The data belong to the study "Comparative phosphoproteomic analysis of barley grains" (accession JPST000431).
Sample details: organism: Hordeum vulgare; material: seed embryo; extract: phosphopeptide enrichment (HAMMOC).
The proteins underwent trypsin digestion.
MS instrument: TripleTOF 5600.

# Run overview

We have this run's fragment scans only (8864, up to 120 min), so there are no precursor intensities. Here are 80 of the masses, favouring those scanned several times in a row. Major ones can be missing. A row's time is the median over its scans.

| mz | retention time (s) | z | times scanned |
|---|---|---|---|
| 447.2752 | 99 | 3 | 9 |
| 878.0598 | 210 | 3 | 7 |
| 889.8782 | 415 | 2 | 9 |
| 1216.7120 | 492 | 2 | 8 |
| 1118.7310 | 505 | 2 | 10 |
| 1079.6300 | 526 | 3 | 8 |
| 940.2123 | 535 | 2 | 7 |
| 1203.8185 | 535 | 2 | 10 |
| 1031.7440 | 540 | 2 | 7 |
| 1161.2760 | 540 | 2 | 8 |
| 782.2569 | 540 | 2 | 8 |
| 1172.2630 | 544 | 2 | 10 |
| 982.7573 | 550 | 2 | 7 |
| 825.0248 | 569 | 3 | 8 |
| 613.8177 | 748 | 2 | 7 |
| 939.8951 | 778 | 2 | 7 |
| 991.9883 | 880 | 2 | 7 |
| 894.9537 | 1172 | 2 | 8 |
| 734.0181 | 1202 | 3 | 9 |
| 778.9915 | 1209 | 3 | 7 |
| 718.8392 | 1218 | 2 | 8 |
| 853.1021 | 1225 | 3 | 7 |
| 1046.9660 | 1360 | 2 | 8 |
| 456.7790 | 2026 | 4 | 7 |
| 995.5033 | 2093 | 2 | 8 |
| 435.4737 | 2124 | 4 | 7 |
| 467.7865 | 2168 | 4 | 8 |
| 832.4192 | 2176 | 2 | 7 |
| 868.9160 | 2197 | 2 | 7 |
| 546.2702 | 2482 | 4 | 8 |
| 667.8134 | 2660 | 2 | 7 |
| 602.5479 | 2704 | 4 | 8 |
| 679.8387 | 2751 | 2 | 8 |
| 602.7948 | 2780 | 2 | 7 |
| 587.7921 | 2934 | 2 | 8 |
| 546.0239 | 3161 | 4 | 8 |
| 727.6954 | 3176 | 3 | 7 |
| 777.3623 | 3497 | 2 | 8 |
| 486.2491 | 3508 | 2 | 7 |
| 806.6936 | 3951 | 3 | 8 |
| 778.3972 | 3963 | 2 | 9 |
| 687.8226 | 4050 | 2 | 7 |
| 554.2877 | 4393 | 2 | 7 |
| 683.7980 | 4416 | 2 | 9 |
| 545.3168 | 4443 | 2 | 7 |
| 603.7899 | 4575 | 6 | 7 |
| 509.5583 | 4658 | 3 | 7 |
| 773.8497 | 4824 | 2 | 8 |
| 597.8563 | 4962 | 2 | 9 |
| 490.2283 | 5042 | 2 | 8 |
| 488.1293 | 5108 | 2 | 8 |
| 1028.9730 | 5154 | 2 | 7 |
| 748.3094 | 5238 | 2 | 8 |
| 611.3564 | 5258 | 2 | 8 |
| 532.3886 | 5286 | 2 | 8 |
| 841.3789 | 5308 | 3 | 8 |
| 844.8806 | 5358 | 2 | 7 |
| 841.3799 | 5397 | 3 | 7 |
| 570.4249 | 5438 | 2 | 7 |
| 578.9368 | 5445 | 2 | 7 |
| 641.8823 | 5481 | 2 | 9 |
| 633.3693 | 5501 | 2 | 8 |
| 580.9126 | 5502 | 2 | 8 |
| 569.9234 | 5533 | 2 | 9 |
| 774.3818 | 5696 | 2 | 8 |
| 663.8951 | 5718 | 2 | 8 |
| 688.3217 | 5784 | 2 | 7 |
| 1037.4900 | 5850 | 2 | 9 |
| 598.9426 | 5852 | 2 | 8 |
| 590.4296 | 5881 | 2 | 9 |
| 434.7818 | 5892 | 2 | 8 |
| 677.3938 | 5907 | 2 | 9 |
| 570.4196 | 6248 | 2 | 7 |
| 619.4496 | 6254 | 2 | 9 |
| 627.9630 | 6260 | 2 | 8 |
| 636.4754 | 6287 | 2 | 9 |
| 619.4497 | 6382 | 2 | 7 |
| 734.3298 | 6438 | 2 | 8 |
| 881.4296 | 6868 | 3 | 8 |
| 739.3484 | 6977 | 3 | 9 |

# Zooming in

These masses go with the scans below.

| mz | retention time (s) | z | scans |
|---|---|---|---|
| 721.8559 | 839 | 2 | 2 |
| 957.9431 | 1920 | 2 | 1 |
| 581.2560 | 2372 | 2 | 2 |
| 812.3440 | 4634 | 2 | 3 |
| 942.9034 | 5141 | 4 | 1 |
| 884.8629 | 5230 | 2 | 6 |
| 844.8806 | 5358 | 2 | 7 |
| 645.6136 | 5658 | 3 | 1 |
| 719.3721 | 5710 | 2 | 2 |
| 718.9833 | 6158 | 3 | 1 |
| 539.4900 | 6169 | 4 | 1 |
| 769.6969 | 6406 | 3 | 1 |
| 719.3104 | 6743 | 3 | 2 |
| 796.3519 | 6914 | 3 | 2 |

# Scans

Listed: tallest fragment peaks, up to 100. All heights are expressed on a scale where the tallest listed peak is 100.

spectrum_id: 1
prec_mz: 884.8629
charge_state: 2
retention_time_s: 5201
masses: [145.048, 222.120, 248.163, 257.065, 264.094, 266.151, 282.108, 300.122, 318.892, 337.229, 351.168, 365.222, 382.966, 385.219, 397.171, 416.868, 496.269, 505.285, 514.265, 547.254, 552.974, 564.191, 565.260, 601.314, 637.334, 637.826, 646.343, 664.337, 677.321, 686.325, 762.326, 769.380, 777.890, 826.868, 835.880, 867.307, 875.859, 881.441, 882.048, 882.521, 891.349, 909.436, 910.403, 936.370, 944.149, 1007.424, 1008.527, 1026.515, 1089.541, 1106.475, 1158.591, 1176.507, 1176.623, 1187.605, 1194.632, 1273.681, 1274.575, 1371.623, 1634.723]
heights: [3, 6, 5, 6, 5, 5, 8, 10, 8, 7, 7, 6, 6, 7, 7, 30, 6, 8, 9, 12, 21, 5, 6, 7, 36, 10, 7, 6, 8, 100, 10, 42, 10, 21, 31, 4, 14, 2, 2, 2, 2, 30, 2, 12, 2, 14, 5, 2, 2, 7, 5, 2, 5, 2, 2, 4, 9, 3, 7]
What each peak is: 248.163 = y2 +TK; 385.219 = y3 +H; 514.265 = y4 +E; 769.380 = y7 +PAS; 936.370 = y8 +S(+79.97); 1007.424 = y9 +A; 1106.475 = y10 +V; 1274.575 = y12 +PA; 1371.623 = y13 +P; 686.325 = y13^2; 909.436 = y9-H3PO4; 1008.527 = y10-H3PO4; 1176.623 = y12-H3PO4; 637.334 = y13-H3PO4^2; 677.321 = y13-H2O^2; 300.122 = b3-H3PO4; 397.171 = b4-H3PO4; 565.260 = b6-H3PO4; 664.337 = b7-H3PO4; 835.880 = prec-H3PO4^2; 875.859 = prec-H2O^2; 266.151 = int. PPA
Likeliest peptide: (+42.01)-SST(+79.97)PPAVAS(+79.97)PASEHTK, 45%; alternatively (+42.01)-S(+79.97)STPPAVAS(+79.97)PASEHTK, 45%; alternatively (+42.01)-SS(+79.97)TPPAVAS(+79.97)PASEHTK, 10%
These differ only in where the modification sits.

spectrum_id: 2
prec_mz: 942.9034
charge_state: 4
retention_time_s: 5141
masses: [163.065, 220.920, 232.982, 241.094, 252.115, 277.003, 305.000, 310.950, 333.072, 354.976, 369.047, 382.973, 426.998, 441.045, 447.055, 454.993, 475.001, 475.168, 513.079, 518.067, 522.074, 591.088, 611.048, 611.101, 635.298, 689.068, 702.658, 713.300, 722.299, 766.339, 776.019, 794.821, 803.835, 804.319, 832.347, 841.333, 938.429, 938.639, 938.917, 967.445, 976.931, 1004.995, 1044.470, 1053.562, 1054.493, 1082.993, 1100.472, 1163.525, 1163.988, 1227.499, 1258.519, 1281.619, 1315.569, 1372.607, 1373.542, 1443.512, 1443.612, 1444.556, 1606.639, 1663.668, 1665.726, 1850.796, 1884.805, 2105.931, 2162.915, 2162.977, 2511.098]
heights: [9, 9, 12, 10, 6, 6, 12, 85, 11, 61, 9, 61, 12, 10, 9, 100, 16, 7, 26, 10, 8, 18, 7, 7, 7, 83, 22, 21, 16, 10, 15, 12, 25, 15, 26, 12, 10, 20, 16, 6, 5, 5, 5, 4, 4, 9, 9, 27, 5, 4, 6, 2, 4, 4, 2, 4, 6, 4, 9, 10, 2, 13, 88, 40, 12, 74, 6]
What each peak is: 766.339 = y8; 1850.796 = y20; 2105.931 = y23 +PGT; 702.658 = y23^3; 2162.977 = y24 +G; 1163.525 = y25^2 +Y; 776.019 = y25^3; 2511.098 = y28 +GGA; 841.333 = b7; 1258.519 = b12; 1443.612 = b15 +GGA; 722.299 = b15^2; 1606.639 = b16 +Y; 803.835 = b16^2; 1663.668 = b17 +G; 832.347 = b17^2; 635.298 = y13-H2O^2; 967.445 = y21-H2O^2; 1044.470 = y23-H2O^2; 713.300 = b15-H2O^2; 794.821 = b16-H2O^2; 938.639 = prec-NH3^4; 1884.805 = prec^2
Likeliest peptide: DNQQHM(+15.99)ATGTGTGGAYGPGTGTGGAYGQQGHAGM(+15.99)AGTGEK, 60%

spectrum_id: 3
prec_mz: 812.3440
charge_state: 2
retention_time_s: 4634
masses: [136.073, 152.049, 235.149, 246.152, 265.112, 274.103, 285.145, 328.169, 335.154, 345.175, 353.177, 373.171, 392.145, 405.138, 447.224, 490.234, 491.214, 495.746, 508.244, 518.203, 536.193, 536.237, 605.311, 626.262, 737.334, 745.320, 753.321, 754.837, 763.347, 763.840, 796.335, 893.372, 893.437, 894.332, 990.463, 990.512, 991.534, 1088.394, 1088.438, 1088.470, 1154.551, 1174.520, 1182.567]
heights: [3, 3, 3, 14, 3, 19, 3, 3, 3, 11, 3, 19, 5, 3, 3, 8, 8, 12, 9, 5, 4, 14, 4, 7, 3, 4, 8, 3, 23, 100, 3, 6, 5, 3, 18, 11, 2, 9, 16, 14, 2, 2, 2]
What each peak is: 246.152 = y2 +AR; 894.332 = y8; 1088.438 = y10 +PP; 626.262 = y11^2 +Y; 274.103 = b3 +TGD; 373.171 = b4 +V; 536.237 = b5 +Y; 893.437 = y9-H3PO4; 447.224 = y9-H3PO4^2; 990.463 = y10-H3PO4; 495.746 = y10-H3PO4^2; 753.321 = y14-NH3^2; 345.175 = a4; 763.347 = prec-H3PO4^2; 136.073 = imm Y
Likeliest peptide: TGDVYPPSAS(+79.97)AHDAR, 50%; alternatively TGDVYPPS(+79.97)ASAHDAR, 35%
These differ only in where the modification sits.

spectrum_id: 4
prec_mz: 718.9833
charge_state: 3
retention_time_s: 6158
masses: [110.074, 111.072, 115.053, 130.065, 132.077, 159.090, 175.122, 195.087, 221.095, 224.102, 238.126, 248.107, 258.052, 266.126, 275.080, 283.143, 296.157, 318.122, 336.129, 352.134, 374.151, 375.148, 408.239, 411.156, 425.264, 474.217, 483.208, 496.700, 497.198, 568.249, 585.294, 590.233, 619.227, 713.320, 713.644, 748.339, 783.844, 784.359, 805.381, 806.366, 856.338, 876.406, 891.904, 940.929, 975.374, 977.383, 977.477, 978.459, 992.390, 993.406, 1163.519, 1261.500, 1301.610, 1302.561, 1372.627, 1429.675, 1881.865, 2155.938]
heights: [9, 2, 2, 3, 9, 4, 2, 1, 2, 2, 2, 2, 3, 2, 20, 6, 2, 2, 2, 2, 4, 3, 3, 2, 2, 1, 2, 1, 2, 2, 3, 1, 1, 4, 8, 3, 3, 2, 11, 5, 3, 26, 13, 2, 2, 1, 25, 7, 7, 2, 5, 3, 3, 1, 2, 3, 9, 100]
What each peak is: 175.122 = y1 +R; 425.264 = y3 +HL; 585.294 = y4 +C(+57.02); 805.381 = y6 +GY; 876.406 = y7 +A; 977.477 = y8 +T; 1163.519 = y9 +W; 940.929 = y16^2; 275.080 = b2 +NC(+57.02); 374.151 = b3 +V; 590.233 = b5 +SE; 992.390 = b9; 496.700 = b9^2; 408.239 = y3-NH3; 258.052 = b2-NH3; 975.374 = b9-NH3; 1261.500 = b11-H2O; 713.320 = prec-NH3^3; 266.126 = int. HGA; 110.074 = imm H; 159.090 = imm W
Likeliest peptide: NC(+57.02)VSEHGAHWTAGYC(+57.02)HLR, 99%

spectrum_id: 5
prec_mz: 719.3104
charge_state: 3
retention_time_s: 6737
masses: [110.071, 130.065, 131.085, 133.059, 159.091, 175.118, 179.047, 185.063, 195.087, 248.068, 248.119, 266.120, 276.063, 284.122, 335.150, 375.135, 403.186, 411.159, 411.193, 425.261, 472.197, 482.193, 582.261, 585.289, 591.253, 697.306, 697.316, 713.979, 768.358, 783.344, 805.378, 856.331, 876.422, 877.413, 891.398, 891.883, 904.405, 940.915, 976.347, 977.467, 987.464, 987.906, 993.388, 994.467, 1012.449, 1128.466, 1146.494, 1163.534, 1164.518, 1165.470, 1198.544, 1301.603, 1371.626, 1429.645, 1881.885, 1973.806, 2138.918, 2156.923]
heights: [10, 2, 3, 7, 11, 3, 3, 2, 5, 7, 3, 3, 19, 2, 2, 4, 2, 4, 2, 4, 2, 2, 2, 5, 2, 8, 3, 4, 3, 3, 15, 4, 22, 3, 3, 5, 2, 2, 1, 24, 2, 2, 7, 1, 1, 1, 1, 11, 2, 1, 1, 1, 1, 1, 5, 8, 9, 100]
Against scan 4, this peptide measures about 0.98 Da heavier. Shared peaks include that scan's y1, y3, y4, y6, y7, y8 and y9. Shifted by that mass: scan 4's b2 to 276.063, b3 to 375.135, b9 to 993.388.
What each peak is: 175.118 = y1 +R; 425.261 = y3 +HL; 585.289 = y4 +C(+57.02); 805.378 = y6 +GY; 403.186 = y6^2; 876.422 = y7 +A; 977.467 = y8 +T; 1163.534 = y9 +W; 1371.626 = y11 +AH; 891.398 = y15^2; 276.063 = b2 +N(+0.98)C(+57.02); 375.135 = b3 +V; 856.331 = b8; 993.388 = b9 +H; 1146.494 = y9-NH3; 1012.449 = y17-NH3^2; 976.347 = b9-NH3; 248.068 = a2; 195.087 = int. HG; 411.159 = int. SEHG; 110.071 = imm H; 159.091 = imm W
Likeliest peptide: N(+0.98)C(+57.02)VSEHGAHWTAGYC(+57.02)HLR, 99%

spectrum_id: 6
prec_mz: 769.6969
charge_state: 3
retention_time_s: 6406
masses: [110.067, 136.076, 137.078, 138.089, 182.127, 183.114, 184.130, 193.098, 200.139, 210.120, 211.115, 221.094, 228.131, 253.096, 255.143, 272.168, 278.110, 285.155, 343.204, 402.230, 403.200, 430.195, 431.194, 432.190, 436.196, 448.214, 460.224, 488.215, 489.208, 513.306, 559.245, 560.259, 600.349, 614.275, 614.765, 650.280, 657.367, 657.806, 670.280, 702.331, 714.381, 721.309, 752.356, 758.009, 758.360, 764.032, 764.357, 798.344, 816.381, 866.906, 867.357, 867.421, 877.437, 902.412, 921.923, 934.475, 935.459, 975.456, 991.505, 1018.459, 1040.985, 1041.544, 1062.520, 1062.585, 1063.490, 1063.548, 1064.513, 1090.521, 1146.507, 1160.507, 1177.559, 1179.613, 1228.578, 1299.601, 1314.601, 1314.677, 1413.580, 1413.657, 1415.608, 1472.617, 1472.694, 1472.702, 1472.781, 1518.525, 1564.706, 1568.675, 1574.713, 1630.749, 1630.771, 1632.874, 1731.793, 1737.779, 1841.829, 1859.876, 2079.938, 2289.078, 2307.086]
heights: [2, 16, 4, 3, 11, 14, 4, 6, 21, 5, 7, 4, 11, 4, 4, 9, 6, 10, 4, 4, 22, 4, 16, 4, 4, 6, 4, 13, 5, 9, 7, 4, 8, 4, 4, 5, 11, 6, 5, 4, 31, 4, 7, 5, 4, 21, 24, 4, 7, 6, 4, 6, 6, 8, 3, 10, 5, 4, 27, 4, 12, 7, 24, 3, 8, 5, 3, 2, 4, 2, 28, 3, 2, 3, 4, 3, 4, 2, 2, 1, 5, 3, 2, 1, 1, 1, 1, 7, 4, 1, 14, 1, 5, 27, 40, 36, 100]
What each peak is: 272.168 = y2 +PR; 343.204 = y3 +A; 513.306 = y5 +GI; 600.349 = y6 +S; 657.367 = y7 +G; 714.381 = y8 +G; 877.437 = y9 +Y; 934.475 = y10 +G; 991.505 = y11 +G; 1062.520 = y12 +A; 1177.559 = y13 +D; 1314.601 = y14 +H; 657.806 = y14^2; 1472.694 = y16 +GT; 1630.749 = y18 +GT; 1731.793 = y19 +T; 1859.876 = y21 +GA; 2079.938 = y23 +GY; 228.131 = b2 +QV; 285.155 = b3 +G; 448.214 = b4 +Y; 1018.459 = b23^2; 255.143 = y2-NH3; 1160.507 = y13-NH3; 1841.829 = y21-H2O; 921.923 = y21-NH3^2; 210.120 = b2-H2O; 431.194 = b4-NH3; 488.215 = b5-NH3; 559.245 = b6-NH3; 975.456 = b11-H2O; 614.275 = b13-H2O^2; 614.765 = b13-NH3^2; 650.280 = b14-NH3^2; 1413.580 = b16-NH3; 200.139 = a2; 764.032 = prec-NH3^3; 278.110 = int. GYG; 136.076 = imm Y; 137.078 = imm Y iso1
Likeliest peptide: QVGYGATGTGTHDAGGYGGSGIAPR, 99%

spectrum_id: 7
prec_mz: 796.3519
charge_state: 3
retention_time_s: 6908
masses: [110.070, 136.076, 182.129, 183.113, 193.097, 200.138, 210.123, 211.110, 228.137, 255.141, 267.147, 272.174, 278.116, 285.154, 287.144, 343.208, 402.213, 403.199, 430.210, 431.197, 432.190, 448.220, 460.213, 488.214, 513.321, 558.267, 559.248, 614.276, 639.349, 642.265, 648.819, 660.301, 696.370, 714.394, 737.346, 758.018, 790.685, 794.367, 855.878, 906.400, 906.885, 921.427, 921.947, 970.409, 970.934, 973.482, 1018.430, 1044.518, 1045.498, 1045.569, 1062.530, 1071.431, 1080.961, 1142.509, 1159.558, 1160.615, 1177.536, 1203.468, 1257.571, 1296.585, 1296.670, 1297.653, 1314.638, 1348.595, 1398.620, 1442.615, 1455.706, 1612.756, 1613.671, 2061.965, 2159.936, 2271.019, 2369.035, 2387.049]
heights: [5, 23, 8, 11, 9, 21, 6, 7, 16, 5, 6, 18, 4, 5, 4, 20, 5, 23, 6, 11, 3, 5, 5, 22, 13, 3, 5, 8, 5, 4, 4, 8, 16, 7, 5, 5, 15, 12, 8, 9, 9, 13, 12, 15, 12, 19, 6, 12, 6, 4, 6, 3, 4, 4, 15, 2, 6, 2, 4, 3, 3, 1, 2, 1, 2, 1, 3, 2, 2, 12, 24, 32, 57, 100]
Compared with scan 6, this peptide measures about 79.96 Da heavier. Shared peaks include scan 6's b2, b3, b4, y2 and y3. Shifted by that mass: scan 6's y7 to 737.346, y12 to 1142.509, y23 to 2159.936.
What each peak is: 272.174 = y2 +PR; 343.208 = y3 +A; 513.321 = y5 +GI; 737.346 = y7 +GS(+79.97); 794.367 = y8 +G; 1142.509 = y12; 855.878 = y18^2; 906.400 = y19^2 +T; 970.409 = y21^2 +GA; 2159.936 = y23 +GY; 228.137 = b2 +QV; 285.154 = b3 +G; 448.220 = b4 +Y; 255.141 = y2-NH3; 639.349 = y7-H3PO4; 696.370 = y8-H3PO4; 973.482 = y11-H3PO4; 1044.518 = y12-H3PO4; 1159.558 = y13-H3PO4; 648.819 = y14-H3PO4^2; 1612.756 = y18-H3PO4; 921.427 = y21-H3PO4^2; 2061.965 = y23-H3PO4; 210.123 = b2-H2O; 211.110 = b2-NH3; 267.147 = b3-H2O; 430.210 = b4-H2O; 431.197 = b4-NH3; 488.214 = b5-NH3; 558.267 = b6-H2O; 559.248 = b6-NH3; 660.301 = b7-NH3; 614.276 = b13-H2O^2; 200.138 = a2; 790.685 = prec-NH3^3; 278.116 = int. GYG; 110.070 = imm H; 136.076 = imm Y
Likeliest peptide: QVGYGATGTGTHDAGGYGGS(+79.97)GIAPR, 99%

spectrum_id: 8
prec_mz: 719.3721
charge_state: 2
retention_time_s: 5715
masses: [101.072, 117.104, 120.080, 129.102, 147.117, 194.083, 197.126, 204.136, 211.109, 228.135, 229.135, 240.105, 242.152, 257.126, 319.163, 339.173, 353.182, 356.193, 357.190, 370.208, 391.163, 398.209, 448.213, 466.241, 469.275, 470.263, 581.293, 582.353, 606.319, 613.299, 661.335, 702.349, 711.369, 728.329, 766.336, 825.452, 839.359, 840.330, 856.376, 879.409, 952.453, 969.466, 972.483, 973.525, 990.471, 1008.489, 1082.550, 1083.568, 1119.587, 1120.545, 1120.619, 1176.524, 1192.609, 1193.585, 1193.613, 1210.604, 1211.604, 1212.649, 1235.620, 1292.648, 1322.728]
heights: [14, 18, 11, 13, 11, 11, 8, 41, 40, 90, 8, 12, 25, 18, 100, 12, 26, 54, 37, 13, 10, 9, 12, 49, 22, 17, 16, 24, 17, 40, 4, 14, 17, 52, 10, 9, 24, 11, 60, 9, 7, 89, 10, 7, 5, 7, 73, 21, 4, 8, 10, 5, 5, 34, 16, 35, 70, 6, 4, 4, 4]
What each peak is: 204.136 = y2 +GK; 319.163 = y3 +D; 613.299 = y5 +FF; 728.329 = y6 +D; 856.376 = y7 +Q; 969.466 = y8 +L; 1082.550 = y9 +L; 1210.604 = y10 +Q; 228.135 = b2 +VQ; 356.193 = b3 +Q; 469.275 = b4 +L; 582.353 = b5 +L; 825.452 = b7 +QD; 1119.587 = b9 +FF; 129.102 = y1-H2O; 448.213 = y4-H2O; 839.359 = y7-NH3; 952.453 = y8-NH3; 1192.609 = y10-H2O; 1193.585 = y10-NH3; 661.335 = y11-NH3^2; 211.109 = b2-NH3; 242.152 = int. QL; 257.126 = int. QQ; 370.208 = int. QQL; 391.163 = int. QDF; 470.263 = int. LLQD; 101.072 = imm Q; 120.080 = imm F
Likeliest peptide: VQQLLQDFFDGK, 99%

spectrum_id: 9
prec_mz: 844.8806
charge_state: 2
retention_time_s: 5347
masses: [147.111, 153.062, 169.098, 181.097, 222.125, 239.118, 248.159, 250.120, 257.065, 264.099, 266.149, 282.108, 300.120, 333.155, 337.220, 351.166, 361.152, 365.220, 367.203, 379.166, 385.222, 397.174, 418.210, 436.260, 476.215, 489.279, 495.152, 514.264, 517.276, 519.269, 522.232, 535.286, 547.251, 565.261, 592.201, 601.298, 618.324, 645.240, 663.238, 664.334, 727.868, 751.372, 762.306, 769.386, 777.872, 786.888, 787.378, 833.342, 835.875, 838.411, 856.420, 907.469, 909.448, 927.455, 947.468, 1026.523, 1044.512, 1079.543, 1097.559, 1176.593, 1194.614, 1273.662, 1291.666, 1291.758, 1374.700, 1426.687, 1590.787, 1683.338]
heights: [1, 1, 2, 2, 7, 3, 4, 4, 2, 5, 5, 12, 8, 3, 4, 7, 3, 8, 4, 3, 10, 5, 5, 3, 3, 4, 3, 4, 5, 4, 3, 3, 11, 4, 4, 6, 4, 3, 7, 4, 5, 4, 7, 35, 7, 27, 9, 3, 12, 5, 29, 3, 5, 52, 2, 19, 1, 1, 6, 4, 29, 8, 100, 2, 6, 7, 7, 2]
What each peak is: 147.111 = y1 +K; 248.159 = y2 +T; 385.222 = y3 +H; 514.264 = y4 +E; 601.298 = y5 +S; 769.386 = y7 +PA; 856.420 = y8 +S; 927.455 = y9 +A; 1026.523 = y10 +V; 1097.559 = y11 +A; 1194.614 = y12 +P; 1291.666 = y13 +P; 495.152 = b4; 592.201 = b5 +P; 663.238 = b6 +A; 762.306 = b7 +V; 833.342 = b8 +A; 367.203 = y3-H2O; 751.372 = y7-H2O; 838.411 = y8-H2O; 909.448 = y9-H2O; 1079.543 = y11-H2O; 1176.593 = y12-H2O; 1273.662 = y13-H2O; 1374.700 = y14-H3PO4; 300.120 = b3-H3PO4; 397.174 = b4-H3PO4; 565.261 = b6-H3PO4; 664.334 = b7-H3PO4; 835.875 = prec-H2O^2; 169.098 = int. PA; 266.149 = int. PPA; 365.220 = int. PPAV; 522.232 = int. PASEH
Likeliest peptide: (+42.01)-SST(+79.97)PPAVASPASEHTK, 70%; alternatively (+42.01)-SS(+79.97)TPPAVASPASEHTK, 15%; alternatively (+42.01)-S(+79.97)STPPAVASPASEHTK, 15%
These differ only in where the modification sits.

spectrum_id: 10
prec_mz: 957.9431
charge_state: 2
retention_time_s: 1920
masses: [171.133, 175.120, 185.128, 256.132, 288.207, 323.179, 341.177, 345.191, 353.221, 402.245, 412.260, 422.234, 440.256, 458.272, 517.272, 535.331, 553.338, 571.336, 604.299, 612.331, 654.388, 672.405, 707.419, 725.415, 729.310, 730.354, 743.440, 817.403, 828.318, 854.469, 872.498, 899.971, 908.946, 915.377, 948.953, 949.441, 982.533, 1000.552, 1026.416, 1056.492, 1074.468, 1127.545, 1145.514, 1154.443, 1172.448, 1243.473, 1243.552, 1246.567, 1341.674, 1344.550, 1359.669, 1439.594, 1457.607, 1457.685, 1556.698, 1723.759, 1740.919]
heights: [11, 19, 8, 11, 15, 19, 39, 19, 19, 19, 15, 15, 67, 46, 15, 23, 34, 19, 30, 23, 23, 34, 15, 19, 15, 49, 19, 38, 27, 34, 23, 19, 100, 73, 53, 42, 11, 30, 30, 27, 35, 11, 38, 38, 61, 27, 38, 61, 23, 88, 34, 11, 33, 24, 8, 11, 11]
What each peak is: 175.120 = y1 +R; 288.207 = y2 +L; 402.245 = y3 +N; 517.272 = y4 +D; 604.299 = y5 +S; 828.318 = y7 +GS(+79.97); 1172.448 = y10 +EQS; 1243.473 = y11 +A; 1344.550 = y12 +T; 1457.607 = y13 +L; 729.310 = y13^2; 1556.698 = y14 +V; 185.128 = b2 +AL; 571.336 = b6; 672.405 = b7 +T; 743.440 = b8 +A; 730.354 = y7-H3PO4; 1074.468 = y10-H3PO4; 1154.443 = y10-H2O; 1145.514 = y11-H3PO4; 1246.567 = y12-H3PO4; 1359.669 = y13-H3PO4; 1439.594 = y13-H2O; 341.177 = b4-H2O; 440.256 = b5-H2O; 553.338 = b6-H2O; 654.388 = b7-H2O; 725.415 = b8-H2O; 854.469 = b9-H2O; 982.533 = b10-H2O; 1127.545 = b12-NH3; 1723.759 = b17-NH3; 908.946 = prec-H3PO4^2; 948.953 = prec-H2O^2; 949.441 = prec-NH3^2
Likeliest peptide: ALSSVLTAEQSGS(+79.97)SDNLR, 70%; alternatively ALSSVLTAEQSGSS(+79.97)DNLR, 20%; alternatively ALSSVLTAEQS(+79.97)GSSDNLR, 5%
These differ only in where the modification sits.

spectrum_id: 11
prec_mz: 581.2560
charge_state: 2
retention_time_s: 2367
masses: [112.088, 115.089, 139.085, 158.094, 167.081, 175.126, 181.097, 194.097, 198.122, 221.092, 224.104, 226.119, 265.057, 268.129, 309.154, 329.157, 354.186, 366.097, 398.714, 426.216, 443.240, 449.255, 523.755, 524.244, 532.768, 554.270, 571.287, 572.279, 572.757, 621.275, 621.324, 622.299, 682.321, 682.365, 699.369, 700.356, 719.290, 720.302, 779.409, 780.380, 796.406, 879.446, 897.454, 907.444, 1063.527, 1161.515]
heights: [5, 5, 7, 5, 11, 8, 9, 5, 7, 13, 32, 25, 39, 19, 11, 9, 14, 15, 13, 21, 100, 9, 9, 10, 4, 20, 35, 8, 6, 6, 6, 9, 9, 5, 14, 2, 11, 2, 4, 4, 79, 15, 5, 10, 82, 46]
What each peak is: 443.240 = y4; 571.287 = y5 +Q; 796.406 = y7 +PQ; 398.714 = y7^2; 897.454 = y8 +T; 265.057 = b2 +S(+79.97)P; 719.290 = b6; 158.094 = y1-NH3; 329.157 = y3-NH3; 426.216 = y4-NH3; 554.270 = y5-NH3; 682.321 = y6-NH3; 879.446 = y8-H2O; 167.081 = b2-H3PO4; 268.129 = b3-H3PO4; 198.122 = int. PQ-CO; 226.119 = int. PQ; 622.299 = int. PQQPGN; 112.088 = imm R-NH3
Likeliest peptide: S(+79.97)PTPQQPGNR, 90%

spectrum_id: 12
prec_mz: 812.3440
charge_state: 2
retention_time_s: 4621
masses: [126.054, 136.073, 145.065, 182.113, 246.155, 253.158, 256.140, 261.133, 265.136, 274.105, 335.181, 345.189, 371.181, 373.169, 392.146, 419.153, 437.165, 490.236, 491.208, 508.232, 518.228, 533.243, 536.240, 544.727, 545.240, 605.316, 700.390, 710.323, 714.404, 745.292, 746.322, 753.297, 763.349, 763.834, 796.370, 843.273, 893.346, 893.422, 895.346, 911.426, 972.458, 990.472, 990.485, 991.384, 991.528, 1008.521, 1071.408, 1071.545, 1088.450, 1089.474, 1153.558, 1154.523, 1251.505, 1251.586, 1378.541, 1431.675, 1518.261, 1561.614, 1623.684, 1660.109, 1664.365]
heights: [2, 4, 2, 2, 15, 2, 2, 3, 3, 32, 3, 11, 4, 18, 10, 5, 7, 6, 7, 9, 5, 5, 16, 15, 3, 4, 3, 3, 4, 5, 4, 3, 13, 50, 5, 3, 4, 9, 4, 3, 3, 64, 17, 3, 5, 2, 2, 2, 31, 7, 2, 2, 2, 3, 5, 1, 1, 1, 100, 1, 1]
What each peak is: 246.155 = y2 +AR; 991.384 = y9; 1088.450 = y10 +P; 544.727 = y10^2; 1251.505 = y11 +Y; 274.105 = b3 +TGD; 373.169 = b4 +V; 536.240 = b5 +Y; 1378.541 = b13; 710.323 = y7-NH3; 796.370 = y8-H3PO4; 893.422 = y9-H3PO4; 990.472 = y10-H3PO4; 1071.408 = y10-NH3; 1153.558 = y11-H3PO4; 753.297 = y14-NH3^2; 518.228 = b5-H2O; 763.349 = prec-H3PO4^2; 1623.684 = prec; 136.073 = imm Y
Likeliest peptide: TGDVYPPS(+79.97)ASAHDAR, 50%; alternatively TGDVYPPSAS(+79.97)AHDAR, 40%
These differ only in where the modification sits.

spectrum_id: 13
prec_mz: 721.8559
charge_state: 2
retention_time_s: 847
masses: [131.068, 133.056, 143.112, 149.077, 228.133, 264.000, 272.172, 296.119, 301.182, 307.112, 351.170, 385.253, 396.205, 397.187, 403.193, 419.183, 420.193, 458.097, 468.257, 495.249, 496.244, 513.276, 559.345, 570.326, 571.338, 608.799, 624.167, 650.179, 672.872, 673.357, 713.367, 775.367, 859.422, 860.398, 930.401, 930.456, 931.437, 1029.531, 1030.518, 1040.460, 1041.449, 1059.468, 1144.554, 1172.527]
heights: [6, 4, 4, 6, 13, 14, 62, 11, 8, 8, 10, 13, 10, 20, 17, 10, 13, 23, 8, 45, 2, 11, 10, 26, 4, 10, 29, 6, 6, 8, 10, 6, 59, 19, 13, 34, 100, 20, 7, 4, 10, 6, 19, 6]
What each peak is: 272.172 = y2 +PR; 385.253 = y3 +L; 570.326 = y5 +NA; 859.422 = y7 +C(+57.02)E; 930.456 = y8 +A; 1029.531 = y9 +V; 513.276 = b5; 495.249 = b5-H2O; 496.244 = b5-NH3; 1040.460 = b10-H2O; 1041.449 = b10-NH3
Likeliest peptide: EGLNVAC(+57.02)ENALPR, 99%

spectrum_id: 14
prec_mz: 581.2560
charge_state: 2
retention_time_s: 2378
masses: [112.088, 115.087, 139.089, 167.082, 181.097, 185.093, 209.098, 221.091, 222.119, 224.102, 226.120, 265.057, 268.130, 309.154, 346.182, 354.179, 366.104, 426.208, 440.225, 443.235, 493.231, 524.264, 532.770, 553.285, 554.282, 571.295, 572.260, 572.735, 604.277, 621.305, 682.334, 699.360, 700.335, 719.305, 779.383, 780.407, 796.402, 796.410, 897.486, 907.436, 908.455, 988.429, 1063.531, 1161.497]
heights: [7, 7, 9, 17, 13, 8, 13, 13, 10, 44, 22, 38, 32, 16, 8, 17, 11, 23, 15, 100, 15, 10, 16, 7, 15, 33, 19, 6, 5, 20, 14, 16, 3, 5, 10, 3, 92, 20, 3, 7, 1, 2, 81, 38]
The same precursor as scan 11 and at about the same time. Shared peaks include scan 11's b2, y4, y5 and y7.
What each peak is: 346.182 = y3 +GNR; 443.235 = y4 +P; 571.295 = y5 +Q; 699.360 = y6 +Q; 796.402 = y7 +P; 265.057 = b2 +S(+79.97)P; 366.104 = b3 +T; 426.208 = y4-NH3; 682.334 = y6-NH3; 779.383 = y7-NH3; 440.225 = y8-H2O^2; 167.082 = b2-H3PO4; 268.130 = b3-H3PO4; 493.231 = b5-H3PO4; 621.305 = b6-H3PO4; 572.735 = prec-NH3^2; 1161.497 = prec; 226.120 = int. PQ
Likeliest peptide: S(+79.97)PTPQQPGNR, 55%; alternatively SPT(+79.97)PQQPGNR, 45%
These differ only in where the modification sits.

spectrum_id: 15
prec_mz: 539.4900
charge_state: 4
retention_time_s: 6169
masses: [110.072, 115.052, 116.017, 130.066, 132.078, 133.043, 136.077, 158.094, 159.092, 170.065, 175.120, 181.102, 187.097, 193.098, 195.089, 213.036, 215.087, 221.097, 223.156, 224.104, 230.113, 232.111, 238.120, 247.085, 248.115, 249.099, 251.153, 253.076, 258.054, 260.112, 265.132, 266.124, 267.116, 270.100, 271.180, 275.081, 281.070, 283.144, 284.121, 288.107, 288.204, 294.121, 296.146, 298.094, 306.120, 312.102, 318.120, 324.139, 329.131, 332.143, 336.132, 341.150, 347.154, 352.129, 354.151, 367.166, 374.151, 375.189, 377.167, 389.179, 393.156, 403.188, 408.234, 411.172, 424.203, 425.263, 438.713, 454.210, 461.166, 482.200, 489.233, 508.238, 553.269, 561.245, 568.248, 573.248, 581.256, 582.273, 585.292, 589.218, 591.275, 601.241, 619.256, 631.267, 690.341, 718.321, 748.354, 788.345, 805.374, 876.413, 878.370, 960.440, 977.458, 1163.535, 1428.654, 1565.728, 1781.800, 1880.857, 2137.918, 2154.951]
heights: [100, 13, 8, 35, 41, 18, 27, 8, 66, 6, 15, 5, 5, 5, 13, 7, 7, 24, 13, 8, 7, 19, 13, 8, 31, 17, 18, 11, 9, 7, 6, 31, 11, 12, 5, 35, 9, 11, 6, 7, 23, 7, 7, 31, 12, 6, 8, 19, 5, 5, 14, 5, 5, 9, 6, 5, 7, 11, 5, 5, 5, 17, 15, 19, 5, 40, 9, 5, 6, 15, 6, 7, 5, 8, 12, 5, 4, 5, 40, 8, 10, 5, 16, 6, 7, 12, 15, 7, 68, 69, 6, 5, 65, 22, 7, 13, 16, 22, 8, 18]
Same neutral mass as scan 4, at another charge and at about the same time. Recurring here: scan 4's b3, y1, y3, y4, y6, y7, y8 and y9.
What each peak is: 175.120 = y1 +R; 288.204 = y2 +L; 425.263 = y3 +H; 585.292 = y4 +C(+57.02); 748.354 = y5 +Y; 805.374 = y6 +G; 403.188 = y6^2; 876.413 = y7 +A; 438.713 = y7^2; 977.458 = y8 +T; 489.233 = y8^2; 1163.535 = y9 +W; 582.273 = y9^2; 1428.654 = y12 +GAH; 1565.728 = y13 +H; 1781.800 = y15 +SE; 1880.857 = y16 +V; 275.081 = b2 +NC(+57.02); 374.151 = b3 +V; 158.094 = y1-NH3; 271.180 = y2-NH3; 408.234 = y3-NH3; 788.345 = y6-NH3; 960.440 = y8-NH3; 258.054 = b2-NH3; 631.267 = b11-H2O^2; 247.085 = a2; 195.089 = int. HG; 230.113 = int. TAG; 266.124 = int. HGA; 270.100 = int. C(+57.02)H-CO; 298.094 = int. C(+57.02)H; 110.072 = imm H; 133.043 = imm C(cam); 136.077 = imm Y; 159.092 = imm W
Likeliest peptide: NC(+57.02)VSEHGAHWTAGYC(+57.02)HLR, 99%

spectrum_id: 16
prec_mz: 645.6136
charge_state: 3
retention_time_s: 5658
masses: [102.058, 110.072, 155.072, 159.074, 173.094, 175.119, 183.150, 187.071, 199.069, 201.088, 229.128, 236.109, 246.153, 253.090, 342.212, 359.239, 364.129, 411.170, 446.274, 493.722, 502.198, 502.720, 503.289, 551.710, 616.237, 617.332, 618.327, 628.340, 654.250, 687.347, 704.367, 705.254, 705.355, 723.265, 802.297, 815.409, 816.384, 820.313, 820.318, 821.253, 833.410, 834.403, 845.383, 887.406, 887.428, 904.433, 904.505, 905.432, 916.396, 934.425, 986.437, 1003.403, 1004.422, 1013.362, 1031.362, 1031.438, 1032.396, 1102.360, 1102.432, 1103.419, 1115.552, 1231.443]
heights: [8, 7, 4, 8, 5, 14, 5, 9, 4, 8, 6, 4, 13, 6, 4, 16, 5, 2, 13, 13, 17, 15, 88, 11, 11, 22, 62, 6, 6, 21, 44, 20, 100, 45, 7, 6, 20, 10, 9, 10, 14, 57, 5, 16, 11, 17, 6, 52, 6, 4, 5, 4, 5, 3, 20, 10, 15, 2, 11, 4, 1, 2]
What each peak is: 175.119 = y1 +R; 246.153 = y2 +A; 359.239 = y3 +L; 446.274 = y4 +S; 503.289 = y5 +G; 617.332 = y6 +N; 704.367 = y7 +S; 833.410 = y8 +E; 904.433 = y9 +A; 187.071 = b2 +DA; 654.250 = b6; 821.253 = b7 +S(+79.97); 1102.432 = b10 +PLA; 551.710 = b10^2; 1231.443 = b11 +E; 616.237 = b11^2; 229.128 = y2-NH3; 342.212 = y3-NH3; 687.347 = y7-NH3; 815.409 = y8-H2O; 816.384 = y8-NH3; 887.428 = y9-NH3; 723.265 = b7-H3PO4; 820.318 = b8-H3PO4; 1013.362 = b9-H2O; 502.720 = b10-H3PO4^2; 159.074 = a2; 173.094 = int. AE-CO; 201.088 = int. AE; 110.072 = imm H
Likeliest peptide: DAQDHSS(+79.97)PLAESNGSLAR, 95%

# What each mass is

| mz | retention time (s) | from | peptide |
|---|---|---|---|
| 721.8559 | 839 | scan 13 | EGLNVAC(+57.02)ENALPR |
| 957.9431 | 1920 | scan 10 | ALSSVLTAEQSGS(+79.97)SDNLR (site uncertain) |
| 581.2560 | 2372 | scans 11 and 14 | S(+79.97)PTPQQPGNR |
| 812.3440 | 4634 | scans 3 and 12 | TGDVYPPSAS(+79.97)AHDAR (site uncertain) |
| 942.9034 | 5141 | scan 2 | DNQQHM(+15.99)ATGTGTGGAYGPGTGTGGAYGQQGHAGM(+15.99)AGTGEK (uncertain) |
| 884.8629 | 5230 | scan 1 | (+42.01)-SST(+79.97)PPAVAS(+79.97)PASEHTK (site uncertain) |
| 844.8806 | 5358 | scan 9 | (+42.01)-SST(+79.97)PPAVASPASEHTK (site uncertain) |
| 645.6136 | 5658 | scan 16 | DAQDHSS(+79.97)PLAESNGSLAR |
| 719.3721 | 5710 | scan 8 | VQQLLQDFFDGK |
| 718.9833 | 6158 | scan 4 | NC(+57.02)VSEHGAHWTAGYC(+57.02)HLR |
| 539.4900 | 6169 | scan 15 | NC(+57.02)VSEHGAHWTAGYC(+57.02)HLR |
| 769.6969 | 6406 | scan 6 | QVGYGATGTGTHDAGGYGGSGIAPR |
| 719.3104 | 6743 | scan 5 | N(+0.98)C(+57.02)VSEHGAHWTAGYC(+57.02)HLR |
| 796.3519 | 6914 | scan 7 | QVGYGATGTGTHDAGGYGGS(+79.97)GIAPR |